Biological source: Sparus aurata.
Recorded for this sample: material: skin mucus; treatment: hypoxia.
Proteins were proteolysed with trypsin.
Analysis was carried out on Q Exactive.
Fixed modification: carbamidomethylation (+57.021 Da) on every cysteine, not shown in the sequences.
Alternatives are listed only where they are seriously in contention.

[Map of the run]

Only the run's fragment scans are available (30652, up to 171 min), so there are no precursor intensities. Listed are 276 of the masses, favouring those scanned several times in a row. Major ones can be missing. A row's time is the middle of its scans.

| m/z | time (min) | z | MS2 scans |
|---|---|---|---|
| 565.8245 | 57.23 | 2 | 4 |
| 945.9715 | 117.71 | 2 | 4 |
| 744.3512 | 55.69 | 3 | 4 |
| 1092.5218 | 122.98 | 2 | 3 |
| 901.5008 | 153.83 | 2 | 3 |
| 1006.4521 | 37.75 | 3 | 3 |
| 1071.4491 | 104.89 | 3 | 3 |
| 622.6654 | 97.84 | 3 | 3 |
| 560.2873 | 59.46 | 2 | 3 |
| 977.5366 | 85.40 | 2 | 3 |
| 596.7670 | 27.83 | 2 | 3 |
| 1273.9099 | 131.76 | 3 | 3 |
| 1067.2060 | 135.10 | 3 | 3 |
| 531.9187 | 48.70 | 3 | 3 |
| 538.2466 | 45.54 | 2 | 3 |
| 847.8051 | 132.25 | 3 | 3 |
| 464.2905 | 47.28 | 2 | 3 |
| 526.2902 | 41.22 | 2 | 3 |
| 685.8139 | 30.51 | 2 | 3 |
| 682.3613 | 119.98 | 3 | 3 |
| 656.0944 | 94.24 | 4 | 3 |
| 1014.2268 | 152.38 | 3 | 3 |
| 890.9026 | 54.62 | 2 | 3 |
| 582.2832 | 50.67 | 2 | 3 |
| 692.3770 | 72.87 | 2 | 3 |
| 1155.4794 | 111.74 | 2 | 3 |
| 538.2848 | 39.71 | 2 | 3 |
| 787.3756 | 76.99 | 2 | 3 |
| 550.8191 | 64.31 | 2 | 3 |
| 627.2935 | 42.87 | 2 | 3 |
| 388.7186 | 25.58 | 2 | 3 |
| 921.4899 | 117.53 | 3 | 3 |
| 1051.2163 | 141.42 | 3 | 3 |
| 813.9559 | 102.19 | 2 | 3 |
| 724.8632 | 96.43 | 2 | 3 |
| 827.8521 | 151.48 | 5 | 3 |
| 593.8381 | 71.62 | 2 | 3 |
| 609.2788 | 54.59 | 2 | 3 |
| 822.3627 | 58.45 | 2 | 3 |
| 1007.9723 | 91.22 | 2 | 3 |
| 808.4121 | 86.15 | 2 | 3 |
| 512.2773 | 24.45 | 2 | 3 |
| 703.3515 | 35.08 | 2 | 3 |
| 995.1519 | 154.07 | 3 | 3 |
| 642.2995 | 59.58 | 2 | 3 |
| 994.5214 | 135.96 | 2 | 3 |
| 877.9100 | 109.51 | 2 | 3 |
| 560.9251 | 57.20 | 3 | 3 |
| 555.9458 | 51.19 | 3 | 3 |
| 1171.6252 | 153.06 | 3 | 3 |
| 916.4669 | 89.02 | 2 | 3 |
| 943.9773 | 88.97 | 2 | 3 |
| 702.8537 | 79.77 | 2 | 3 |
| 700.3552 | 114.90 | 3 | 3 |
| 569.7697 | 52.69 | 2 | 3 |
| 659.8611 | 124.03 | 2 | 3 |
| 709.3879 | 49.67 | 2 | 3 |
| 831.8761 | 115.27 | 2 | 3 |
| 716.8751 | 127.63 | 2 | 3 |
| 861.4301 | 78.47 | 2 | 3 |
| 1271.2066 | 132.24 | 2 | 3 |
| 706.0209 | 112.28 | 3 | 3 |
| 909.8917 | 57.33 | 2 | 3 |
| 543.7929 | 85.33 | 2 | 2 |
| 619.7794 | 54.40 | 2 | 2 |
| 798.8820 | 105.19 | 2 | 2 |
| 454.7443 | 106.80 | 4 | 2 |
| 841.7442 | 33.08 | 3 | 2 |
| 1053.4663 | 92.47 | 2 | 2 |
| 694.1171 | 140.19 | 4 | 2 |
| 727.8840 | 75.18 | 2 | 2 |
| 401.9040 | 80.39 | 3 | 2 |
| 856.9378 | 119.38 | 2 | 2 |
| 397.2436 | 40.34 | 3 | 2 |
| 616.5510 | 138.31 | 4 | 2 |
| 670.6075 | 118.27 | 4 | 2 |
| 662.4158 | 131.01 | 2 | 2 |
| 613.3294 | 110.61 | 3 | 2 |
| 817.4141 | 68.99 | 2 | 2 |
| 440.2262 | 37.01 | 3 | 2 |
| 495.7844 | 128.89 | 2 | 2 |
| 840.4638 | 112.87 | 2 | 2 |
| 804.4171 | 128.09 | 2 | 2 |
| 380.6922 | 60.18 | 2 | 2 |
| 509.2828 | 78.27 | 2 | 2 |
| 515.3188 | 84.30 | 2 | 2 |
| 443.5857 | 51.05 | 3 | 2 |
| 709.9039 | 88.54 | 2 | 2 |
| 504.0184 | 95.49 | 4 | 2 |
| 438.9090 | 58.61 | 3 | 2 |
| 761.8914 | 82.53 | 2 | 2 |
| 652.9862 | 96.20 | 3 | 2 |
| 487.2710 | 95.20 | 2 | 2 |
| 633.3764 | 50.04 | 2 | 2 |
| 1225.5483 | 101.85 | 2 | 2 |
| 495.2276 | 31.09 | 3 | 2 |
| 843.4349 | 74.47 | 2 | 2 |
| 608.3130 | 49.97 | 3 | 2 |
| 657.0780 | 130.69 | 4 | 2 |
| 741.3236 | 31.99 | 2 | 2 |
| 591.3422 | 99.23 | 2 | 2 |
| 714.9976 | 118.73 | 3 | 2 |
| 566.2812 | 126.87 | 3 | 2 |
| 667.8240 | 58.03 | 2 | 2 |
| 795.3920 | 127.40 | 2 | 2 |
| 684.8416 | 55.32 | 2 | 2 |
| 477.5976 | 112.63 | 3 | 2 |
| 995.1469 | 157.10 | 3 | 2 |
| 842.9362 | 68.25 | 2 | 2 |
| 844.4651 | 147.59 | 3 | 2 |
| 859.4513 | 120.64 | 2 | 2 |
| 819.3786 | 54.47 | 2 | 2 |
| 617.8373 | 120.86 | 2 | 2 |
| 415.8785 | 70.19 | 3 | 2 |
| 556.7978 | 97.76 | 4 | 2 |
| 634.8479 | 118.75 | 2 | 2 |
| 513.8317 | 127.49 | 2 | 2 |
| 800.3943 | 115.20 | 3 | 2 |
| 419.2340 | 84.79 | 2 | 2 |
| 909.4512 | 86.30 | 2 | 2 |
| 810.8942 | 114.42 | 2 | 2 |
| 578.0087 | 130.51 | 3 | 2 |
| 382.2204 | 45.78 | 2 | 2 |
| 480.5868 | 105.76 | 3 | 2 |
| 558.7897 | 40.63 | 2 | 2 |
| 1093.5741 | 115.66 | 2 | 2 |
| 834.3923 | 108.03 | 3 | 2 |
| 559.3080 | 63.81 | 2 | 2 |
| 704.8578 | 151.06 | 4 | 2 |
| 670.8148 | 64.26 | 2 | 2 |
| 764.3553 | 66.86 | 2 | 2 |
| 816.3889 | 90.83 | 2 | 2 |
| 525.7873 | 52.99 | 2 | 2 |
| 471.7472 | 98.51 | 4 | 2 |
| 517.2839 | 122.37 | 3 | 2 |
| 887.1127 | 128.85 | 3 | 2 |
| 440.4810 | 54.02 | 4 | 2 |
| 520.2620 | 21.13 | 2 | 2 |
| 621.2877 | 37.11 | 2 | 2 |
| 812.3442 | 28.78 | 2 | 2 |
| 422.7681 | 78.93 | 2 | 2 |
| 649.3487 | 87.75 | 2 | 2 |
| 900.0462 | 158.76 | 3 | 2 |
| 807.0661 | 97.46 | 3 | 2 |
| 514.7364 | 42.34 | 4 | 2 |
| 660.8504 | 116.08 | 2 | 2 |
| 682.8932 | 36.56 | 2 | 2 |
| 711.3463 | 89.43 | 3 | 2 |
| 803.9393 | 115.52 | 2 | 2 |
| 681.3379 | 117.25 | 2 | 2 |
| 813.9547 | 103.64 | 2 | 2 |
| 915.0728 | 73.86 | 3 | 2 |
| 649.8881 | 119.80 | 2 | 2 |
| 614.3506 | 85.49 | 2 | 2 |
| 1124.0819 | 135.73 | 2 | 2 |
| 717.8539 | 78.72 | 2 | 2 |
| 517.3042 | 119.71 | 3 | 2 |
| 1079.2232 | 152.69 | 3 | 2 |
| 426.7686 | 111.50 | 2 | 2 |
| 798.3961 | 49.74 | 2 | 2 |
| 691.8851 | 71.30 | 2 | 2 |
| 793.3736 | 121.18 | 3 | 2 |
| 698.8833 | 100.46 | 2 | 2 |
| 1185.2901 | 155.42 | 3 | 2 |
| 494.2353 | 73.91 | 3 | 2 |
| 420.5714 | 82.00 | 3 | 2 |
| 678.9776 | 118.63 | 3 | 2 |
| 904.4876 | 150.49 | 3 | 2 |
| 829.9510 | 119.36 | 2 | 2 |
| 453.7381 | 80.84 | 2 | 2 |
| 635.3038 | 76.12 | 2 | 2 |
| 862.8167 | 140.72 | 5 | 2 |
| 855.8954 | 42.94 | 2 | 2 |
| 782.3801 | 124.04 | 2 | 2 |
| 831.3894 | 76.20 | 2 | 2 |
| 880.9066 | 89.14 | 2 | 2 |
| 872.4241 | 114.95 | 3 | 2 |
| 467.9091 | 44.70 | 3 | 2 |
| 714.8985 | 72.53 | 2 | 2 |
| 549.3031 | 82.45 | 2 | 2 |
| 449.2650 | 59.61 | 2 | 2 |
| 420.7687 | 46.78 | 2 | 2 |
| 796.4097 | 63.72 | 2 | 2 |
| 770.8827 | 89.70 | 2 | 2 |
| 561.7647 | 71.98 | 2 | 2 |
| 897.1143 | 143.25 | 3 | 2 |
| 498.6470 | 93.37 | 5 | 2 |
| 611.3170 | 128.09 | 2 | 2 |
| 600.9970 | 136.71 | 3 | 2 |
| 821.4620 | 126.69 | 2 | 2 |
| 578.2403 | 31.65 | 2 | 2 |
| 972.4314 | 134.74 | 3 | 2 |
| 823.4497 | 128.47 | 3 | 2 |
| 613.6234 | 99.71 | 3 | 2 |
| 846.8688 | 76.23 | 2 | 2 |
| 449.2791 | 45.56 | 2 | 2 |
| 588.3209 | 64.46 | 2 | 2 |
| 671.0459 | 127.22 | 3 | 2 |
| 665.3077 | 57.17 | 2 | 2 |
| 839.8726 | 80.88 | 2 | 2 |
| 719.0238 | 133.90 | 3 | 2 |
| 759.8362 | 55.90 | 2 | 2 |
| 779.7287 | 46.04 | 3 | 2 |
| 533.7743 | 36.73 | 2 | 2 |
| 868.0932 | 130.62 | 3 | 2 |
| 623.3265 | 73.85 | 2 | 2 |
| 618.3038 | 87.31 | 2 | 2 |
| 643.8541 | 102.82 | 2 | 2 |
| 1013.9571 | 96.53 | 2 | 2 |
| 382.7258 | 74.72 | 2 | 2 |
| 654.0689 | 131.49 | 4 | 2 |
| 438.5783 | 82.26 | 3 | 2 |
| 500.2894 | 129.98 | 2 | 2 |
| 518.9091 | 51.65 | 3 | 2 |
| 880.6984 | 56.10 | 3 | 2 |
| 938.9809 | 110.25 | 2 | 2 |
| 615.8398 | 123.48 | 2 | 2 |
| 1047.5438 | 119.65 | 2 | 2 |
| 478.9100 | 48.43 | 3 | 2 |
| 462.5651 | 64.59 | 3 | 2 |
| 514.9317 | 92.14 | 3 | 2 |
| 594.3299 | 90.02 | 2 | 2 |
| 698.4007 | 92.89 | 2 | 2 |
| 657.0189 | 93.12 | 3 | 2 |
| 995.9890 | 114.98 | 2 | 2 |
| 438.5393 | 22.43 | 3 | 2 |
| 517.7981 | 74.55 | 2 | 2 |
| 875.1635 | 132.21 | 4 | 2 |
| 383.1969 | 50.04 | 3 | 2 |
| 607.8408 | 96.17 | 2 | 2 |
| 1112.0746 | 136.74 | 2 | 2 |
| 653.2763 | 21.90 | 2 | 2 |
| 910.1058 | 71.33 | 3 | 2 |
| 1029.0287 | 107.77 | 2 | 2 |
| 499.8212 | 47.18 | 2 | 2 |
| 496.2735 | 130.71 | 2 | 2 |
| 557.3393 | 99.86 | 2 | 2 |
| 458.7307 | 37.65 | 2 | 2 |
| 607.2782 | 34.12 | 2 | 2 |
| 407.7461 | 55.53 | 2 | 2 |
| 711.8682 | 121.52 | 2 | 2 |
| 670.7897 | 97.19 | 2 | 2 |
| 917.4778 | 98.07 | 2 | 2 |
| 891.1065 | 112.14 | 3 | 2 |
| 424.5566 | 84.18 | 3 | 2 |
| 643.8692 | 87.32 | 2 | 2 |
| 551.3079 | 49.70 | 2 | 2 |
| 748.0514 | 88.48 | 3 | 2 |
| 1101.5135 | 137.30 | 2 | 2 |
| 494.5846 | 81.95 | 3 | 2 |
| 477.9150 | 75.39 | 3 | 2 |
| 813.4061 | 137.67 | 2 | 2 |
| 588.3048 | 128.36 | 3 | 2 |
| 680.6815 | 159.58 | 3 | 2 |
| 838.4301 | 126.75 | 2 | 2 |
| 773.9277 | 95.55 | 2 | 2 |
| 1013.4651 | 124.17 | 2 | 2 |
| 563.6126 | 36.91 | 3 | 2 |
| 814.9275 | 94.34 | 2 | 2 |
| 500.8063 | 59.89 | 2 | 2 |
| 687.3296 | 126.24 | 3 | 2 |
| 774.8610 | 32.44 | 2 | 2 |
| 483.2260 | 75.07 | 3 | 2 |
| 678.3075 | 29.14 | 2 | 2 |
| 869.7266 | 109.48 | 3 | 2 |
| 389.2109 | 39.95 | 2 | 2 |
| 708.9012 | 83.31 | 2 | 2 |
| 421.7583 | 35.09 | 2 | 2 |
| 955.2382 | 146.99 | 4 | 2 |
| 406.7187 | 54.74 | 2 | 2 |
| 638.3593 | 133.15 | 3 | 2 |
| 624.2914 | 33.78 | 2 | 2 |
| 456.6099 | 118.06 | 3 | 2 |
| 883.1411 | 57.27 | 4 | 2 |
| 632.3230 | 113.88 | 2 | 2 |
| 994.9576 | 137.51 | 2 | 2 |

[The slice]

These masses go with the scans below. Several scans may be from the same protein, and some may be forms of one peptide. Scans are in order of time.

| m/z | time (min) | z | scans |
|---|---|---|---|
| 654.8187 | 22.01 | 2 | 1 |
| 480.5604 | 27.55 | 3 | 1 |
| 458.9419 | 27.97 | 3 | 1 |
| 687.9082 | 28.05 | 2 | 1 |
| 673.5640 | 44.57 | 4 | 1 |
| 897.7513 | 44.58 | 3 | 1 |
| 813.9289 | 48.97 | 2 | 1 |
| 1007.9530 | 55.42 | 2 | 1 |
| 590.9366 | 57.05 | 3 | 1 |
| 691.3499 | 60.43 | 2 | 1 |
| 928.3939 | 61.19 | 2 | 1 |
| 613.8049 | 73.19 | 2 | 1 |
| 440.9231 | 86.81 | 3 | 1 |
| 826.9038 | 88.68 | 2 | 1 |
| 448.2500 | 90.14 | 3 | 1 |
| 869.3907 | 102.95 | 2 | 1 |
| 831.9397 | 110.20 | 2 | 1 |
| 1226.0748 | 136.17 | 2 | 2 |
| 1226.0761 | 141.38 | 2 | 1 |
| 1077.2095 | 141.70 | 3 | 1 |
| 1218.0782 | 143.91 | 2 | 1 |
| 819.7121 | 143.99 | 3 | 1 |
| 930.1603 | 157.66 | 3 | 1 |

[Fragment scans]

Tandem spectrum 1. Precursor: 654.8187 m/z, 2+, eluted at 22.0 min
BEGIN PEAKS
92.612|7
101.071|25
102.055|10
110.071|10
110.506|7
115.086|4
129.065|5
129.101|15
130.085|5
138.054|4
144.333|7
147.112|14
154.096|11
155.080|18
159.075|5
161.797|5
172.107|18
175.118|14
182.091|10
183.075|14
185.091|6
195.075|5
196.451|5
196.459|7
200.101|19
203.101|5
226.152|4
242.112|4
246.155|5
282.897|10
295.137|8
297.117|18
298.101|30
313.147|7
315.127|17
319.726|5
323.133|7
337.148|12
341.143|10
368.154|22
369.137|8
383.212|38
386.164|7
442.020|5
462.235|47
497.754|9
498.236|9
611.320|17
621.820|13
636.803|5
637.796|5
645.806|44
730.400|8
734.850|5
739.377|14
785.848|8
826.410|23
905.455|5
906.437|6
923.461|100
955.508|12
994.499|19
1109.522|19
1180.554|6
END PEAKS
Identified fragments: y1 175.118; y2 246.155; y3 383.212; y4 498.236; y5 611.320; y6 739.377; y7 826.410; y8 923.461; y8²⁺ 462.235; y9 994.499; y9²⁺ 497.754; y10 1109.522; y11 1180.554; b2 200.101; b3 315.127; b4 386.164; y8-H2O 905.455; y8-NH3 906.437; b2-H2O 182.091; b2-NH3 183.075; b3-H2O 297.117; b3-NH3 298.101; b4-H2O 368.154; b4-NH3 369.137; a1 101.071; a2 172.107; precursor-H2O²⁺ 645.806; internal-PS 185.091; internal-PSQ-H2O 295.137; internal-PSQ 313.147; imm(H) 110.071
Ranking:
1. QADAPSQLDHAR | very high, 99%
From: Apolipoprotein A-I (apoa1, O42175)

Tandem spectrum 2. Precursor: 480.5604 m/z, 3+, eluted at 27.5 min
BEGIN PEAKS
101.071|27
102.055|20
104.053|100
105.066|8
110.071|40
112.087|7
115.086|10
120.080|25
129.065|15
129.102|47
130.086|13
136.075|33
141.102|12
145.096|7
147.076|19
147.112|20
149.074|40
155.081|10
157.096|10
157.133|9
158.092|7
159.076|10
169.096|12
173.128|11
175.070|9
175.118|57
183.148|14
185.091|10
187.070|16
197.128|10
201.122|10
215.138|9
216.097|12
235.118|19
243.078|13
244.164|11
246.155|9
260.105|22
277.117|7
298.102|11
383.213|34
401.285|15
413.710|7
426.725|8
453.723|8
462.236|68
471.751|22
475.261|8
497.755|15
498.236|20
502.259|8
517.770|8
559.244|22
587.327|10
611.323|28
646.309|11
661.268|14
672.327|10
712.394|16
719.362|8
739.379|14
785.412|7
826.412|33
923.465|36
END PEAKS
Against scan 1, the neutral mass is about 131.04 Da heavier. Recurring here: that scan's y3, y4, y5, y6, y7, y8, y8²⁺ and y9²⁺.
Identified fragments: y1 175.118; y2 246.155; y3 383.213; y4 498.236; y5 611.323; y6 739.379; y7 826.412; y7²⁺ 413.710; y8 923.465; y8²⁺ 462.236; y9²⁺ 497.755; b2 260.105; y1-NH3 158.092; y8-NH3²⁺ 453.723; b2-NH3 243.078; internal-AP-CO 141.102; internal-PS-CO 157.096; internal-AD-CO 159.076; internal-AP 169.096; internal-PS 185.091; internal-AD 187.070; internal-SQ 216.097; imm(Q) 101.071; imm(M) 104.053; imm(H) 110.071; imm(R-NH3) 112.087
Ranking:
1. MQADAPSQLDHAR | very high, 99%
From: Apolipoprotein A-I (apoa1, O42175)

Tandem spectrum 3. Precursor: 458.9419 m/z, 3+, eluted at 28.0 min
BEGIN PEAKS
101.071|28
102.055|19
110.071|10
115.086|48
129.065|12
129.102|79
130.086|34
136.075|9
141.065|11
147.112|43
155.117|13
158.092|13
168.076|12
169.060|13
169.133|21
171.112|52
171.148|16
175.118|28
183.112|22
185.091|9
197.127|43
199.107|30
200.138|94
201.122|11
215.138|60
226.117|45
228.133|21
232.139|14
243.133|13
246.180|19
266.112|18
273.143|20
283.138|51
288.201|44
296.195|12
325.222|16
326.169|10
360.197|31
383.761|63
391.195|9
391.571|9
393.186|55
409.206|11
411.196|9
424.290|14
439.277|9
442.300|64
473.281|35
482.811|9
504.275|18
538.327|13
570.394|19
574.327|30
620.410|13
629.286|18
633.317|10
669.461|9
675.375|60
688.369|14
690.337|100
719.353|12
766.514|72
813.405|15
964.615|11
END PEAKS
Identified fragments: y1 147.112; y2 246.180; y4 442.300; y5 570.394; y6 669.461; y7 766.514; y7²⁺ 383.761; y9 964.615; y9²⁺ 482.811; b3 283.138; b4 411.196; y1-H2O 129.102; y1-NH3 130.086; y4-H2O 424.290; y10-NH3²⁺ 538.327; b2-H2O 168.076; b2-NH3 169.060; b3-NH3 266.112; b4-H2O 393.186; a1 101.071; a2 158.092; internal-PVV 296.195; internal-PVK 325.222; internal-PVKPVV 620.410
Ranking:
1. QGPQPTPVKPVVK | very high, 99%
From: Host cell factor 1 (hcfc1a, A0A671W5X0)

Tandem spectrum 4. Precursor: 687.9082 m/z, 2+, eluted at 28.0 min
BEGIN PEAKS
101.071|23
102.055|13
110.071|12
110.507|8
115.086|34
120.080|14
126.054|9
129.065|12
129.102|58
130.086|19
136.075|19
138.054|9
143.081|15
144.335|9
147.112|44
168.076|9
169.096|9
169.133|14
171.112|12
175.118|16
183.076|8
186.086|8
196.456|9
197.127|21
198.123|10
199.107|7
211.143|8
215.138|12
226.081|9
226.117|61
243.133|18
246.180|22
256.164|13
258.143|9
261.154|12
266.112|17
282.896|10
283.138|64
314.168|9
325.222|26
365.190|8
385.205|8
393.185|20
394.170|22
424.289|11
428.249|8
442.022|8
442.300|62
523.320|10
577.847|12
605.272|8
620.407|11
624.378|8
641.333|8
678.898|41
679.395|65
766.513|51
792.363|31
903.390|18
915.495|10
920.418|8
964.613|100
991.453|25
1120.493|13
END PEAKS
The same neutral mass as scan 3, at another charge and at about the same time. The peaks in common include that scan's b3, y1, y2, y4, y7 and y9.
Identified fragments: y1 147.112; y2 246.180; y4 442.300; y7 766.513; y9 964.613; b2 186.086; b3 283.138; y1-H2O 129.102; y1-NH3 130.086; y4-H2O 424.289; b2-H2O 168.076; b3-NH3 266.112; b4-H2O 393.185; b4-NH3 394.170; b9-H2O 915.495; a1 101.071; precursor-H2O²⁺ 678.898; precursor-NH3²⁺ 679.395; internal-PV-CO 169.133; internal-PT-CO 171.112; internal-PV 197.127; internal-PQ-CO 198.123; internal-PT 199.107; internal-PQ 226.117; internal-PVK 325.222; internal-PTPVK 523.320; internal-PVKPVV 620.407
Ranking:
1. QGPQPTPVKPVVK | very high, 99%
From: Host cell factor 1 (hcfc1a, A0A671W5X0)
Probable second peptide in the scan: AALEAQGSCLNNK (2+, m/z 688.34): b2 143.081; b3 256.164; y2 261.154; b4 385.205; y7 792.363; y8 920.418; y9 991.453; y10 1120.493

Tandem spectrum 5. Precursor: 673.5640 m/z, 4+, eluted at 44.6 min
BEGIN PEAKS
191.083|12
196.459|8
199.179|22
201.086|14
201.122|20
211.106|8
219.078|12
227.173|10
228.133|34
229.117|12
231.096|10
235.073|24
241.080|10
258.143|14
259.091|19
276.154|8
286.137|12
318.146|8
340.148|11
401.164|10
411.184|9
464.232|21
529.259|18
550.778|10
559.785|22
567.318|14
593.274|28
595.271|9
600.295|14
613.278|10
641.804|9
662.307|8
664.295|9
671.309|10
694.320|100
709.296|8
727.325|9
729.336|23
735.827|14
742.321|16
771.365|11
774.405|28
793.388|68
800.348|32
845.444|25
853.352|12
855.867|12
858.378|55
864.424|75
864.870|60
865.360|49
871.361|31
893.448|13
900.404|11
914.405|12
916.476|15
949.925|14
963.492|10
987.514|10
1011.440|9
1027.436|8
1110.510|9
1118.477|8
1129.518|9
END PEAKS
Identified fragments: y2 276.154; y4 464.232; y5 593.274; y6 694.320; y7 793.388; y8 864.424; y9 963.492; b5 529.259; b6 600.295; b7 729.336; b8 858.378; b12²⁺ 671.309; b13²⁺ 735.827; b14²⁺ 800.348; b15²⁺ 864.870; b16²⁺ 914.405; b17²⁺ 949.925; y2-H2O 258.143; b12-H2O²⁺ 662.307; b15-H2O²⁺ 855.867; internal-AE 201.086; internal-VT 201.122; internal-EV-H2O 211.106; internal-EV 229.117; internal-TE 231.096; internal-EE-H2O 241.080; internal-EE 259.091; internal-AEAE 401.164; internal-PKEEE 613.278; internal-PKEEEE 742.321
Ranking:
1. KAEAEAEEPKEEEEEVAVTESTEK | very high, 99%
From: Nucleolar protein 58 (NOP58, A0A671Z2K8)

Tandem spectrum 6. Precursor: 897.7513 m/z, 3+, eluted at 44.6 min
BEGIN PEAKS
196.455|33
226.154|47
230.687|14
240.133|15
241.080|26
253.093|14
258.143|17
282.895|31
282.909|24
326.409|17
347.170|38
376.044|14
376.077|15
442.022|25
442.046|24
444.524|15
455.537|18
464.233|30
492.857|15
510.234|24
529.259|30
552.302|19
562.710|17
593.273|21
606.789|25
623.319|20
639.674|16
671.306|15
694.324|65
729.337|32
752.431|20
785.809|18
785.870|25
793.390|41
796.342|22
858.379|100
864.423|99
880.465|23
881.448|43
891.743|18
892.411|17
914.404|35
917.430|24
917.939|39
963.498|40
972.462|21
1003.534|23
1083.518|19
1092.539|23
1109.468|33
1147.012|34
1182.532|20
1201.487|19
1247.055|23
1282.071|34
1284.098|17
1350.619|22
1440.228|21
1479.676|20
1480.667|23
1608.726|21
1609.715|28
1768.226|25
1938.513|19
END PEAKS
The same neutral mass as scan 5, at another charge and at about the same time. Recurring here: that scan's b12²⁺, b16²⁺, y4, y5, y6, y7, y8 and y9.
Identified fragments: y4 464.233; y5 593.273; y6 694.324; y7 793.390; y8 864.423; y9 963.498; y10 1092.539; y12 1350.619; y13 1479.676; y16²⁺ 917.430; y23²⁺ 1282.071; b5 529.259; b7 729.337; b8 858.379; b10 1083.518; b11²⁺ 606.789; b12²⁺ 671.306; b16²⁺ 914.404; y2-H2O 258.143; y14-NH3²⁺ 796.342; precursor-H2O³⁺ 891.743; internal-PK 226.154; y16²⁺ iso1 917.939; y13 iso1 1480.667
Ranking:
1. KAEAEAEEPKEEEEEVAVTESTEK | very high, 99%
From: Nucleolar protein 58 (NOP58, A0A671Z2K8)

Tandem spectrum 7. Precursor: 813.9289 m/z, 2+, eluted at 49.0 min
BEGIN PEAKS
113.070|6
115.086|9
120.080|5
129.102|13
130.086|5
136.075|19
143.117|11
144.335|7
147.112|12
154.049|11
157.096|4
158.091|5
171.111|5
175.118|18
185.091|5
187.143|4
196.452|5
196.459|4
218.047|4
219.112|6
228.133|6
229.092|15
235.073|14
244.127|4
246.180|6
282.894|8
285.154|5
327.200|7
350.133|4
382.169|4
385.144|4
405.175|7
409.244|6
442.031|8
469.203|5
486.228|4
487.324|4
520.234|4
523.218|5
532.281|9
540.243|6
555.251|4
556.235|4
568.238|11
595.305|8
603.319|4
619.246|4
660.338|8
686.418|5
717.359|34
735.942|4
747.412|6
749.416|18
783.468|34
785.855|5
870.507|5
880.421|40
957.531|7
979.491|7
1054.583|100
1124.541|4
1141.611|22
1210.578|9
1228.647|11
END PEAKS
Identified fragments: y1 175.118; y6 686.418; y7 783.468; y8 870.507; y9 957.531; y10 1054.583; y11 1141.611; y12 1228.647; b2 171.111; b3 285.154; b5 486.228; y1-NH3 158.091; b4-NH3 382.169; b5-NH3 469.203; b6-H2O 555.251; b6-NH3 556.235; a2 143.117
Ranking:
1. GINNSSPSSPPTTVIR | very high, 99%
From: Mitochondrial antiviral-signaling protein (mavs, A0A671WAG9)

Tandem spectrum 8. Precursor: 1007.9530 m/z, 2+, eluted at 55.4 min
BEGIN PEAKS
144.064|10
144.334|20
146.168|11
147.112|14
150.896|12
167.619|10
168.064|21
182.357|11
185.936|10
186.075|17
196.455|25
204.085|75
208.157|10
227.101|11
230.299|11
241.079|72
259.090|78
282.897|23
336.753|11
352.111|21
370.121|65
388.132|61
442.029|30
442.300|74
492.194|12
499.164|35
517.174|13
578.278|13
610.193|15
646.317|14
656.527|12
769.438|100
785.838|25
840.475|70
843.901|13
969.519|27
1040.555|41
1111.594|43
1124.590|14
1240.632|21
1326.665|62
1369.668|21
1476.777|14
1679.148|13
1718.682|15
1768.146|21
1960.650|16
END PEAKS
Identified fragments: y1 147.112; y4 442.300; y7 769.438; y8 840.475; y9 969.519; y10 1040.555; y11 1111.594; y12 1240.632; y13 1369.668; b2 259.090; b3 388.132; b4 517.174; b2-H2O 241.079; b3-H2O 370.121; b4-H2O 499.164; internal-PE 227.101
Ranking:
1. EEEEEEEAAEAPETPVVK | very high, 99%
From: Nucleolar protein 58 (NOP58, A0A671Z2K8)

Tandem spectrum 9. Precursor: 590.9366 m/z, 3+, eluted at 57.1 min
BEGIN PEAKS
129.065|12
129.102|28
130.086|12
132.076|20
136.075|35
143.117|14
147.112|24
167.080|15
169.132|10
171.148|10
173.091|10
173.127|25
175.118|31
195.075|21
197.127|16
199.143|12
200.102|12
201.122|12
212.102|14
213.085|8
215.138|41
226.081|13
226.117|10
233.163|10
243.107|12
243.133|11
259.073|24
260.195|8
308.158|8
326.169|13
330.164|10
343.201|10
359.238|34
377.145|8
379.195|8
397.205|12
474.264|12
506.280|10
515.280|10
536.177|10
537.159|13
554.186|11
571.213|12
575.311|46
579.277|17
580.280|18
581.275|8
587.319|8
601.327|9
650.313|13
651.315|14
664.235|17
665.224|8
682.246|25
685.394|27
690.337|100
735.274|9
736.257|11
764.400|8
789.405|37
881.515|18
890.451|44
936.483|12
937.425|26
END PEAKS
Identified fragments: y1 175.118; y3 359.238; y4 474.264; y5 575.311; y6 690.337; y7 789.405; y8 890.451; b4 554.186; b5 682.246; b2-CH4SO 212.102; b2-NH3 259.073; b4-H2O 536.177; b4-NH3 537.159; b5-H2O 664.235; b5-NH3 665.224; b6-H2O 735.274; b6-NH3 736.257; internal-TV-CO 173.127; internal-QA 200.102; internal-TV 201.122; imm(Y) 136.075
Ranking:
1. QM[+15.9949]YDQAQTVDTDALR | very high, 99%
From: Apolipoprotein A-I (apoa1, O42175)

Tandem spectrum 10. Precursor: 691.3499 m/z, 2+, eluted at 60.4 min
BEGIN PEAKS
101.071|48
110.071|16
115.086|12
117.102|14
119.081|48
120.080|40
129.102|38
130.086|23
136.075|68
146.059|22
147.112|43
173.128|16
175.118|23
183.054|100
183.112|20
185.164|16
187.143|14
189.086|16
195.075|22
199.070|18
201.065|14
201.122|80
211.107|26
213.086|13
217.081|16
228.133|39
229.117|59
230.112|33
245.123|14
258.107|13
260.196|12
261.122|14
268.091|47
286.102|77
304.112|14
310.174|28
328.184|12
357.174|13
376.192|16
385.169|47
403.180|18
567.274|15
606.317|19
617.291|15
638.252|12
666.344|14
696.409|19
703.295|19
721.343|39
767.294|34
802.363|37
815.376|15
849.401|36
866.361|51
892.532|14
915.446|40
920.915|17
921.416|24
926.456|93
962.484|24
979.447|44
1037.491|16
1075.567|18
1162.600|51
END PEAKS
Identified fragments: y1 147.112; y2 310.174; y4 567.274; y5 666.344; y7 926.456; b2 229.117; b3 328.184; y1-H2O 129.102; y1-NH3 130.086; y8-NH3 1037.491; b2-H2O 211.107; a2 201.122; internal-VQE 357.174; internal-PYVQE 617.291; imm(Q) 101.071; imm(Y) 136.075
Ranking:
1. EVVQPYVQEYK | high, 90%
From: Apolipoprotein A-I (apoa1, O42175)
Probable second peptide in the scan: DTSVIVEM[+15.9949]DNSR (2+, m/z 691.32): y1 175.118; b2 217.081; b3 304.112; y3 376.192; b4 403.180; y5 638.252; y6 767.294; y7 866.361; y8 979.447

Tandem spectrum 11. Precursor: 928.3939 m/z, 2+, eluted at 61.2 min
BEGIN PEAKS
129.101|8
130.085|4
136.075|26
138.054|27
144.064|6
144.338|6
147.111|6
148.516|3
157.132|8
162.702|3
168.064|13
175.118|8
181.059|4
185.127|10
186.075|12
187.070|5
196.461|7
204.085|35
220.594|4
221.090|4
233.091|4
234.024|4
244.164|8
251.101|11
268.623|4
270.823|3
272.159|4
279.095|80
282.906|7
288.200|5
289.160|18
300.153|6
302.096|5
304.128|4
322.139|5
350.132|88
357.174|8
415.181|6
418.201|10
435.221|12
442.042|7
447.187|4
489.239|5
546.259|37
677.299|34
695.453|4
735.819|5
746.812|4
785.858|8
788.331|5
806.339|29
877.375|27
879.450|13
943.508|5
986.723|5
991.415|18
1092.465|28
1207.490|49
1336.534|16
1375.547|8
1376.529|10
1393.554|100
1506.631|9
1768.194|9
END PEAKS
Identified fragments: y1 175.118; y2 289.160; y3 418.201; y4 489.239; y5 546.259; y6 677.299; y7 806.339; y8 877.375; y9 991.415; y10 1092.465; y11 1207.490; y12 1336.534; y13 1393.554; y14 1506.631; b2 279.095; b3 350.132; y7-H2O 788.331; y13-H2O 1375.547; y13-NH3 1376.529; a2 251.101; a3 322.139; internal-AL-CO 157.132; internal-AL 185.127; internal-DA 187.070; internal-DAL 300.153; internal-GED 302.096; internal-DALG 357.174; internal-LGED 415.181; imm(Y) 136.075
Ranking:
1. YDALGEDTNAEMGAENR | very high, 99%
From: Nucleolar protein 58 (NOP58, A0A671Z2K8)

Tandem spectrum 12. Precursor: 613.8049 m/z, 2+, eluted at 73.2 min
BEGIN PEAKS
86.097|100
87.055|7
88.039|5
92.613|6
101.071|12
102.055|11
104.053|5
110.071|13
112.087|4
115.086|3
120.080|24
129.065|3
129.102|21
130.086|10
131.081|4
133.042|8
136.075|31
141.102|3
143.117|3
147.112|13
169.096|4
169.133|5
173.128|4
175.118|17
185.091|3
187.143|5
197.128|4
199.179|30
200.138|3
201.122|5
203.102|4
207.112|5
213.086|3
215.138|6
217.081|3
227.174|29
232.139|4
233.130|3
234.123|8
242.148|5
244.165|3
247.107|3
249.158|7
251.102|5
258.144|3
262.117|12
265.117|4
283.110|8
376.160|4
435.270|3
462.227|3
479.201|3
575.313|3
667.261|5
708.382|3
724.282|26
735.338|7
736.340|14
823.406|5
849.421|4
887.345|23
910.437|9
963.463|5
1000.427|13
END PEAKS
Identified fragments: y1 175.118; y4 479.201; y6 667.261; y7 724.282; y8 887.345; y9 1000.427; b2 227.174; a2 199.179; imm(L/I) 86.097; imm(M) 104.053; imm(R-NH3) 112.087; imm(C(cam)) 133.042; imm(Y) 136.075
Ranking:
1. LIIYGGMSGCR | very high, 99%
From: Host cell factor 1 (hcfc1a, A0A671W5X0)

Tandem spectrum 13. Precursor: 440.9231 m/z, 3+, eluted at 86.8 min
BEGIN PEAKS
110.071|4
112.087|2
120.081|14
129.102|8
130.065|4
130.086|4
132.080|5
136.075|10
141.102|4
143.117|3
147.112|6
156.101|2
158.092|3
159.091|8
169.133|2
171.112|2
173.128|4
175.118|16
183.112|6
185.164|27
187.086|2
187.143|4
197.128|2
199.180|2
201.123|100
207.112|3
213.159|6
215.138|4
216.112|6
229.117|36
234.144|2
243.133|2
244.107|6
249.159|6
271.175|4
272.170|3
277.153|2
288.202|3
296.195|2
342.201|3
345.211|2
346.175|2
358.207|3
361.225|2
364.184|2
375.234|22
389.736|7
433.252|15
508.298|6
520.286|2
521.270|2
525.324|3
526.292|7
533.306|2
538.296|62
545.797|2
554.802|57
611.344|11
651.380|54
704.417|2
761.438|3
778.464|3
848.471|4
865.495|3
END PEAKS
Identified fragments: y1 175.118; y2 272.170; y4 525.324; y6²⁺ 361.225; y7 778.464; y7²⁺ 389.736; y8 865.495; y8²⁺ 433.252; y9²⁺ 526.292; y10²⁺ 554.802; y11²⁺ 611.344; b2 213.159; y1-NH3 158.092; y4-NH3 508.298; y6-NH3 704.417; y7-NH3 761.438; y8-NH3 848.471; y10-H2O²⁺ 545.797; a2 185.164; imm(R-NH3) 112.087; imm(W) 159.091
Ranking:
1. VLGWSGPVPRPR | very high, 99%
From: Host cell factor 1 (hcfc1a, A0A671W5X0)

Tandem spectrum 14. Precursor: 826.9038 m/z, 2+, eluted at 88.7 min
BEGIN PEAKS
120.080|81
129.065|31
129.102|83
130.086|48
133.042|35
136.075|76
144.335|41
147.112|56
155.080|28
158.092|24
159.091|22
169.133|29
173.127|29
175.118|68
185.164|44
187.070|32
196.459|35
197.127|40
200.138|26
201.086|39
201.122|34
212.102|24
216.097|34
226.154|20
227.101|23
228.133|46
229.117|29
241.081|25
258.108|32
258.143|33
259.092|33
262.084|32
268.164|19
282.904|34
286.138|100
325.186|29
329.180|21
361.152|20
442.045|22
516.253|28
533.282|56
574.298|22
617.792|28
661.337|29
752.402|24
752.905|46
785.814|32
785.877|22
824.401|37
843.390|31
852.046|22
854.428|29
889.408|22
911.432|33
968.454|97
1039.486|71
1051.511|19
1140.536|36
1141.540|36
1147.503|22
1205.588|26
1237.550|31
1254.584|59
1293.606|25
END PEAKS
Identified fragments: y1 175.118; y4 533.282; y6 661.337; y7 824.401; y8 911.432; y9 968.454; y10 1039.486; y11 1140.536; y12 1254.584; b2 187.070; b3 286.138; y1-NH3 158.092; y4-NH3 516.253; y12-NH3 1237.550; a3 258.143; internal-AGS 216.097; internal-LNT 329.180; imm(F) 120.080; imm(Y) 136.075; y11 iso1 1141.540
Ranking:
1. ADVLNTAGSYGAPNFR | very high, 99%
From: Paladin (PALD1, A0A671XW45)

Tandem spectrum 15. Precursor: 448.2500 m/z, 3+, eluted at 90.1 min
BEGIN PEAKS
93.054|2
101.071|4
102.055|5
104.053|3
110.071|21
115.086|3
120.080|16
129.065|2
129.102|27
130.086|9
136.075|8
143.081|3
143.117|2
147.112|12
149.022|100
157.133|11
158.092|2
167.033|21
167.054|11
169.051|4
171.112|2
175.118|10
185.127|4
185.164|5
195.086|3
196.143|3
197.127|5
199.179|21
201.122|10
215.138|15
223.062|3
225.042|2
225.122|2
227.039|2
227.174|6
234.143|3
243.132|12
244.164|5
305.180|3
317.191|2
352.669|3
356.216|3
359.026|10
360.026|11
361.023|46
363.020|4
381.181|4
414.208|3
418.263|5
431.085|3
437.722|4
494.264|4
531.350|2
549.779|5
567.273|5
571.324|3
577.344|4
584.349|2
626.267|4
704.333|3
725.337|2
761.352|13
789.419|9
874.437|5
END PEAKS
Identified fragments: y1 147.112; y4 567.273; y5 704.333; y5²⁺ 352.669; y6 761.352; y6²⁺ 381.181; y7 874.437; y7²⁺ 437.722; y8²⁺ 494.264; b2 227.174; b3 356.216; y1-H2O 129.102; y1-NH3 130.086; y9-H2O²⁺ 549.779; a2 199.179; imm(Q) 101.071; imm(E) 102.055; imm(H) 110.071; imm(Y) 136.075
Ranking:
1. LLELLGHYQEK | very high, 99%
From: Probable ATP-dependent RNA helicase DDX46 (DDX46, A0A671Y5G7)

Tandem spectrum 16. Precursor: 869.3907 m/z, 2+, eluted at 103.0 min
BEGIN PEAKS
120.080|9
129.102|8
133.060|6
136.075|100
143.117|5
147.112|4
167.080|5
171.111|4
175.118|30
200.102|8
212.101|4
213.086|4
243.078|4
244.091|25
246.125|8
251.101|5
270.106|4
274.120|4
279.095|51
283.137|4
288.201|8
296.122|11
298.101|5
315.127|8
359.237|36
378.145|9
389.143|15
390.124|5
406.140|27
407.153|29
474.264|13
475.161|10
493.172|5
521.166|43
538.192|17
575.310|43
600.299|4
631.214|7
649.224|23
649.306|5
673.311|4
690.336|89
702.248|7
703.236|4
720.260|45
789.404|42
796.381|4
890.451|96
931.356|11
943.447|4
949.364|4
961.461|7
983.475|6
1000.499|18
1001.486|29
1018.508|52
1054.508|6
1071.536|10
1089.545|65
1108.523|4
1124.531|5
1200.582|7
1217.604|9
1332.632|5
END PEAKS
Against scan 9, this peptide measures about 33.02 Da lighter. Shared peaks include that scan's y1, y3, y4, y5, y6, y7 and y8. Moved by the same mass: scan 9's b4 to 521.166, b5 to 649.224.
Identified fragments: y1 175.118; y2 288.201; y3 359.237; y4 474.264; y5 575.310; y6 690.336; y7 789.404; y8 890.451; y9 1018.508; y10 1089.545; y11 1217.604; y12 1332.632; b2 243.078; b3 406.140; b4 521.166; b5 649.224; b6 720.260; b8 949.364; y6-NH3 673.311; y9-H2O 1000.499; y9-NH3 1001.486; y10-H2O 1071.536; y11-NH3 1200.582; y11-H2O²⁺ 600.299; b5-H2O 631.214; b6-H2O 702.248; b6-NH3 703.236; b8-H2O 931.356; a3 378.145; a4 493.172; internal-QA 200.102; internal-DQ 244.091; internal-YD-CO 251.101; internal-YD 279.095; internal-DQA 315.127; internal-YDQ 407.153; internal-MYDQ 538.192; imm(Y) 136.075
Ranking:
1. [-17.0265]-QMYDQAQTVDTDALR | very high, 99%
From: Apolipoprotein A-I (apoa1, O42175)

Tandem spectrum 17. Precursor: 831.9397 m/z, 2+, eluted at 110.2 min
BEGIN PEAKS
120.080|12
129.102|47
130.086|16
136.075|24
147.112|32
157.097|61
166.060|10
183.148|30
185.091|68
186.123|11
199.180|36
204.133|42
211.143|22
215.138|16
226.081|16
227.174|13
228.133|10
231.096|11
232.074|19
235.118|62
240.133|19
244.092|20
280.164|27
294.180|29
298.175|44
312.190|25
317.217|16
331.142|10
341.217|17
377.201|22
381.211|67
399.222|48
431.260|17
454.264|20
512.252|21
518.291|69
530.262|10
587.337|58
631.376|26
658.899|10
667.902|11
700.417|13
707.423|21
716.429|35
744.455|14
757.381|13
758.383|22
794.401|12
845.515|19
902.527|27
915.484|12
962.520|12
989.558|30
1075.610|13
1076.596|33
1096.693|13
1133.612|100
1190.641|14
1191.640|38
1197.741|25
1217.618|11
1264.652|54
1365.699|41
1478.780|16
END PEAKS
Identified fragments: y1 147.112; y2 204.133; y3 317.217; y4 431.260; y5 518.291; y6 631.376; y7 744.455; y9 902.527; y10 989.558; y11 1076.596; y12 1133.612; y13 1264.652; y14 1365.699; y15 1478.780; b2 185.091; b3 298.175; b4 399.222; b5 530.262; y1-H2O 129.102; y1-NH3 130.086; y2-H2O 186.123; b3-H2O 280.164; b4-H2O 381.211; b5-H2O 512.252; a2 157.097; internal-PL-CO 183.148; internal-LI-CO 199.180; internal-PL 211.143; internal-LT 215.138; internal-LI 227.174; internal-NL 228.133; internal-PLT-H2O 294.180; internal-PLT 312.190
Ranking:
1. SPLTMGSSGTLISNLGK | very high, 99%
From: Host cell factor 1 (hcfc1a, A0A671W5X0)
Probable second peptide in the scan: TEPHTGLLLLPITEK (2+, m/z 831.48): b2 231.096; y3 377.201; y5 587.337; y6 700.417; b9 962.520; b10 1075.610; y10 1096.693; y11 1197.741

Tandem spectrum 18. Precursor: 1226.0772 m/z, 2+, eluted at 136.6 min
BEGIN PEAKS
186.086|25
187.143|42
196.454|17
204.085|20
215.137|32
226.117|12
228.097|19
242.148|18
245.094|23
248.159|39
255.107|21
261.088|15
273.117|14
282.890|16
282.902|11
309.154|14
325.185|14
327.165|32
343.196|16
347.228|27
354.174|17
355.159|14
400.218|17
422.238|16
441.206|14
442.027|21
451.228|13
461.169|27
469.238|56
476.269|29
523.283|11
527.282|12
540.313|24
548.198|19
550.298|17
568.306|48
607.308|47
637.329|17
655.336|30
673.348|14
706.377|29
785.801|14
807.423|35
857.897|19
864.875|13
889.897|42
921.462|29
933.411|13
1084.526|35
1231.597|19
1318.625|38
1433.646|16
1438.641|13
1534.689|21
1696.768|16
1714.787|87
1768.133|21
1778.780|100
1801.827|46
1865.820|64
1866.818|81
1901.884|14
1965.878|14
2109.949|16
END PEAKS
Identified fragments: y2 248.159; y3 347.228; y4 476.269; y5 607.308; y6 706.377; y7 807.423; y8 921.462; y9 1084.526; y10 1231.597; y11 1318.625; y12 1433.646; y13 1534.689; y15 1778.780; y15²⁺ 889.897; y16 1865.820; y16²⁺ 933.411; b2 215.137; b3 343.196; b4 400.218; b7 673.348; y15-CH4SO 1714.787; y15-CH4SO²⁺ 857.897; y16-CH4SO 1801.827; b3-H2O 325.185; b5-H2O 469.238; b6-H2O 568.306; b7-H2O 655.336; a2 187.143; internal-QG 186.086; internal-LQ 242.148; internal-PM[+15.9949] 245.094; internal-QGS-H2O 255.107; internal-ME 261.088; internal-QGS 273.117; internal-PM[+15.9949]TD 461.169; internal-PM[+15.9949]TDS 548.198; y16 iso1 1866.818
Ranking:
1. TLQGSVSPM[+15.9949]TDSFYNTVMEVTK | very high, 99%
From: Apolipoprotein A-I (apoa1, O42175)

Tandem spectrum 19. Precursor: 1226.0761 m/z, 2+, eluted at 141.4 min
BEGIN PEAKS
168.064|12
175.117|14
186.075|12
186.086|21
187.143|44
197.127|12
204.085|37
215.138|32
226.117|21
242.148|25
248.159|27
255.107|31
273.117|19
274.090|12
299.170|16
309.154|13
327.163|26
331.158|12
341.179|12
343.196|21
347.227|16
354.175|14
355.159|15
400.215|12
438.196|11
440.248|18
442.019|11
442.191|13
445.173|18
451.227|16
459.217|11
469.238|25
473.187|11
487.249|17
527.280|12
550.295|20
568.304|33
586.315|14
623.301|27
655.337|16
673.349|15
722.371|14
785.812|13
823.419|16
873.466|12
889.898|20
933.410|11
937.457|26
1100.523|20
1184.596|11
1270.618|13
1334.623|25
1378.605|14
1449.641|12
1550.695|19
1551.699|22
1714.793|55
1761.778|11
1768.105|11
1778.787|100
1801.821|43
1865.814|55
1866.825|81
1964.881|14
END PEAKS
Same precursor as scan 18, but 5 min later. A modification may sit on another residue here, which would move the fragments between the two sites. Shared peaks include scan 18's b4, b7, y2, y3, y15, y15²⁺, y16 and y16²⁺.
Identified fragments: y2 248.159; y3 347.227; y5 623.301; y6 722.371; y7 823.419; y8 937.457; y9 1100.523; y11 1334.623; y12 1449.641; y13 1550.695; y15 1778.787; y15²⁺ 889.898; y16 1865.814; y16²⁺ 933.410; y17 1964.881; b2 215.138; b3 343.196; b4 400.215; b5 487.249; b6 586.315; b7 673.349; y8-CH4SO 873.466; y11-CH4SO 1270.618; y15-CH4SO 1714.793; y15-NH3 1761.778; y16-CH4SO 1801.821; b2-H2O 197.127; b5-H2O 469.238; b6-H2O 568.304; b7-H2O 655.337; a2 187.143; internal-QG 186.086; internal-LQ 242.148; internal-QGS-H2O 255.107; internal-QGS 273.117; internal-LQG 299.170; internal-GSVS 331.158; internal-PMTD 445.173; y13 iso1 1551.699; y16 iso1 1866.825
Ranking:
1. TLQGSVSPMTDSFYNTVM[+15.9949]EVTK | very high, 99%
From: Apolipoprotein A-I (apoa1, O42175)

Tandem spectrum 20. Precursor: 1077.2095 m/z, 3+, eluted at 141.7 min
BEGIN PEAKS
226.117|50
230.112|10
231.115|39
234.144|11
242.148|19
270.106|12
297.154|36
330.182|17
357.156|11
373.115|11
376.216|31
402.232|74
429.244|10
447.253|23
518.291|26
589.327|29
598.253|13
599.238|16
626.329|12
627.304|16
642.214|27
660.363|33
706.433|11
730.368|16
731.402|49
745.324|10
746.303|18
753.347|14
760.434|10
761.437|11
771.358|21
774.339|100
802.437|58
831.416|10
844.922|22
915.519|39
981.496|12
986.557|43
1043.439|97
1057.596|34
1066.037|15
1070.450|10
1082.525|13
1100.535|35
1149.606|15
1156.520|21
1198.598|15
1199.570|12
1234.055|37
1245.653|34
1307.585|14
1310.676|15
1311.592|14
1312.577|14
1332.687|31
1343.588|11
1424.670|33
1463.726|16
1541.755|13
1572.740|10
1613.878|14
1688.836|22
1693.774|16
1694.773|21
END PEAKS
Identified fragments: y3 376.216; y4 447.253; y5 518.291; y6 589.327; y7 660.363; y8 731.402; y9 802.437; y10 915.519; y11 986.557; y12 1057.596; y14 1245.653; y15 1332.687; y16 1463.726; y18 1688.836; y18²⁺ 844.922; b2 231.115; b3 330.182; b6 626.329; b11 1100.535; b13 1310.676; b16 1541.755; y4-H2O 429.244; b11-H2O 1082.525; internal-PQ 226.117; internal-QT 230.112; internal-PAQ 297.154; internal-PQM 357.156; internal-PAQTTQ 627.304
Ranking:
1. MVVPAQTTQGSPIGSSPQMSGMAALAAAAAATQK | very high, 99%
From: Host cell factor 1 (hcfc1a, A0A671W5X0)

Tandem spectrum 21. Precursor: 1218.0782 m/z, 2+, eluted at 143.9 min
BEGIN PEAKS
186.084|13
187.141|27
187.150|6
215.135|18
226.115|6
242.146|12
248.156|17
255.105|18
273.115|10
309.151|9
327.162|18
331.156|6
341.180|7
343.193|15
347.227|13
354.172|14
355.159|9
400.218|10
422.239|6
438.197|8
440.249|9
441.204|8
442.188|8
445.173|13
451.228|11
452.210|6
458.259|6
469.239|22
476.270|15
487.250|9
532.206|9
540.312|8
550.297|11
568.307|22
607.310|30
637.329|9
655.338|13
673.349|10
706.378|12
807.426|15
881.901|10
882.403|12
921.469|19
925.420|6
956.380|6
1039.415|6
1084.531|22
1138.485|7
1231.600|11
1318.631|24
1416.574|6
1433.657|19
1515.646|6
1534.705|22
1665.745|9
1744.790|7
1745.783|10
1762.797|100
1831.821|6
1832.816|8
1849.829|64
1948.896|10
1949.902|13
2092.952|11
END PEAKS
Compared with scan 19, the neutral mass is about 16.00 Da lighter. The peaks in common include that scan's b2, b3, b4, b5, b7, y2 and y3. Shifted by that mass: that scan's y5 to 607.310, y6 to 706.378, y7 to 807.426, y8 to 921.469, y9 to 1084.531.
Identified fragments: y2 248.156; y3 347.227; y4 476.270; y5 607.310; y6 706.378; y7 807.426; y8 921.469; y9 1084.531; y10 1231.600; y11 1318.631; y12 1433.657; y13 1534.705; y14 1665.745; y15 1762.797; y15²⁺ 881.901; y16 1849.829; y16²⁺ 925.420; y17 1948.896; y19 2092.952; b2 215.135; b3 343.193; b4 400.218; b5 487.250; b7 673.349; y4-H2O 458.259; y15-H2O 1744.790; y15-NH3 1745.783; y16-H2O 1831.821; y16-NH3 1832.816; b5-H2O 469.239; b6-H2O 568.307; b7-H2O 655.338; a2 187.141; internal-PMTD 445.173; internal-PMTDS 532.206; y15²⁺ iso1 882.403; y17 iso1 1949.902
Ranking:
1. TLQGSVSPMTDSFYNTVMEVTK | very high, 99%
From: Apolipoprotein A-I (apoa1, O42175)

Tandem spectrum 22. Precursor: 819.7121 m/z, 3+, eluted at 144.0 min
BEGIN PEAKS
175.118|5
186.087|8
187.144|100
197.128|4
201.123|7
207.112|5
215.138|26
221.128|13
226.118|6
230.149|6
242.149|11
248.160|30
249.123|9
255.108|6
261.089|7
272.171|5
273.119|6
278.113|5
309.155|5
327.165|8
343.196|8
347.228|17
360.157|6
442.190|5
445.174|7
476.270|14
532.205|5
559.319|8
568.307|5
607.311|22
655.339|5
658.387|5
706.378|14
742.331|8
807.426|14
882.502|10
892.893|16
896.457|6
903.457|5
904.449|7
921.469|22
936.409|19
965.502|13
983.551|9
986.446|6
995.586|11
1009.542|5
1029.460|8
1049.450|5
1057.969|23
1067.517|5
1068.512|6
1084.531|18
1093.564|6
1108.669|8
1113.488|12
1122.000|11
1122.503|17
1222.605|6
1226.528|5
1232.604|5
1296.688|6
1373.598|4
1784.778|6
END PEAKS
Compared with scan 21, this peptide measures about 21.97 Da heavier. Shared peaks include scan 21's y2, y3, y4, y5, y6, y7, y8 and y9. Moved by the same mass, divided by the ion's charge: that scan's y15 to 1784.778, y15²⁺ to 892.893, y16²⁺ to 936.409.
Identified fragments: y2 248.160; y3 347.228; y4 476.270; y5 607.311; y6 706.378; y7 807.426; y8 921.469; y9 1084.531; y15 1784.778; y15²⁺ 892.893; y16²⁺ 936.409; y18²⁺ 1029.460; y19²⁺ 1057.969; y20²⁺ 1122.000; b2 215.138; b3 343.196; b12 1226.528; b13 1373.598; y2-H2O 230.149; y8-H2O 903.457; y8-NH3 904.449; y19-NH3²⁺ 1049.450; y20-NH3²⁺ 1113.488; b2-H2O 197.128; b6-H2O 568.307; b7-H2O 655.339; a2 187.144; internal-QG 186.087; internal-TV 201.123; internal-LQ 242.149; internal-QGS-H2O 255.108; internal-ME 261.089; internal-QGS 273.119; internal-YN 278.113; internal-VME 360.157; y20²⁺ iso1 1122.503
Ranking:
1. TLQGSVSPMTDSFYNTVMEVTK with a sodium ion in place of a proton (+21.982 Da) (unlocalised) | high, 90%
From: Apolipoprotein A-I (apoa1, O42175)

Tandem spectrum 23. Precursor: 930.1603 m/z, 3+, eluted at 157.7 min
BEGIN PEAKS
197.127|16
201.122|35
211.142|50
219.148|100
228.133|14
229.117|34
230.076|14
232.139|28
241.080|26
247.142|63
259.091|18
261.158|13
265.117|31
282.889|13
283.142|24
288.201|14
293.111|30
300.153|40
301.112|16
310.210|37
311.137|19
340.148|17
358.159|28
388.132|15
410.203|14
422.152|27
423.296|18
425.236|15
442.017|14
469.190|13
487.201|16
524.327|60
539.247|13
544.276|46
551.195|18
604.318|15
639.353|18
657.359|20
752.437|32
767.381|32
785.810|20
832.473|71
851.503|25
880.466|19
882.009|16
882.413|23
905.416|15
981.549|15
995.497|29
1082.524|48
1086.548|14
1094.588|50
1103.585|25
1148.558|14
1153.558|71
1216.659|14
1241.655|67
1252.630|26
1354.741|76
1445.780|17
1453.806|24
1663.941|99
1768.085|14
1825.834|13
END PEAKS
Identified fragments: no assignments
Ranking: unidentified

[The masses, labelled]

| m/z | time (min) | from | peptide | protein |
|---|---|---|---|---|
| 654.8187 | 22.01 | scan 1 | QADAPSQLDHAR | apoa1 |
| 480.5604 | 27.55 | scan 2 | MQADAPSQLDHAR | apoa1 |
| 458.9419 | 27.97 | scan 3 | QGPQPTPVKPVVK | hcfc1a |
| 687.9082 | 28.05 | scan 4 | QGPQPTPVKPVVK | hcfc1a |
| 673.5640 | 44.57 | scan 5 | KAEAEAEEPKEEEEEVAVTESTEK | NOP58 |
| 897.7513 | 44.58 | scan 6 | KAEAEAEEPKEEEEEVAVTESTEK | NOP58 |
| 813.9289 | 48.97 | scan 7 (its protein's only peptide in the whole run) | GINNSSPSSPPTTVIR | mavs (rests on one peptide) |
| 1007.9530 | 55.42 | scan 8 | EEEEEEEAAEAPETPVVK | NOP58 |
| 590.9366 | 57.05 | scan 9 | QM[+15.9949]YDQAQTVDTDALR | apoa1 |
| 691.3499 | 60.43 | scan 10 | EVVQPYVQEYK | apoa1 |
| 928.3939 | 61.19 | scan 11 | YDALGEDTNAEMGAENR | NOP58 |
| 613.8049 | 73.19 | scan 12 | LIIYGGMSGCR | hcfc1a |
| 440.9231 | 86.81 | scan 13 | VLGWSGPVPRPR | hcfc1a |
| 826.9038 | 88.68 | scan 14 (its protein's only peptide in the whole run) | ADVLNTAGSYGAPNFR | PALD1 (rests on one peptide) |
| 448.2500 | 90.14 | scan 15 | LLELLGHYQEK | DDX46 |
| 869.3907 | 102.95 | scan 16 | [-17.0265]-QMYDQAQTVDTDALR | apoa1 |
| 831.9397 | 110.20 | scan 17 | SPLTMGSSGTLISNLGK | hcfc1a |
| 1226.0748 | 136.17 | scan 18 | TLQGSVSPM[+15.9949]TDSFYNTVMEVTK | apoa1 |
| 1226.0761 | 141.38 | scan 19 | TLQGSVSPMTDSFYNTVM[+15.9949]EVTK | apoa1 |
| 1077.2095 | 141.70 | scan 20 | MVVPAQTTQGSPIGSSPQMSGMAALAAAAAATQK | hcfc1a |
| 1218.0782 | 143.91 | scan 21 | TLQGSVSPMTDSFYNTVMEVTK | apoa1 |
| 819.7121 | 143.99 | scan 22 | TLQGSVSPMTDSFYNTVMEVTK + a sodium ion in place of a proton (+21.982 Da) (site open) | apoa1 |
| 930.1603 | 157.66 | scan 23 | unknown | - |

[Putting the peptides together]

- Scans 1, 2, 9, 10, 16, 18, 19, 21 and 22: 5 peptides of Apolipoprotein A-I (apoa1, O42175). These scans cover residues 21-33, 79-100, 203-213 and 218-232 of its 260 residues.
- Scans 3, 4, 12, 13, 17 and 20: 5 peptides of Host cell factor 1 (hcfc1a, A0A671W5X0). These scans cover residues 23-34, 219-229, 483-516, 618-634 and 1473-1485 of its 1711 residues.
- Scans 5, 6, 8 and 11: 3 peptides of Nucleolar protein 58 (NOP58, A0A671Z2K8). These scans cover residues 373-389, 451-468 and 500-523 of its 539 residues.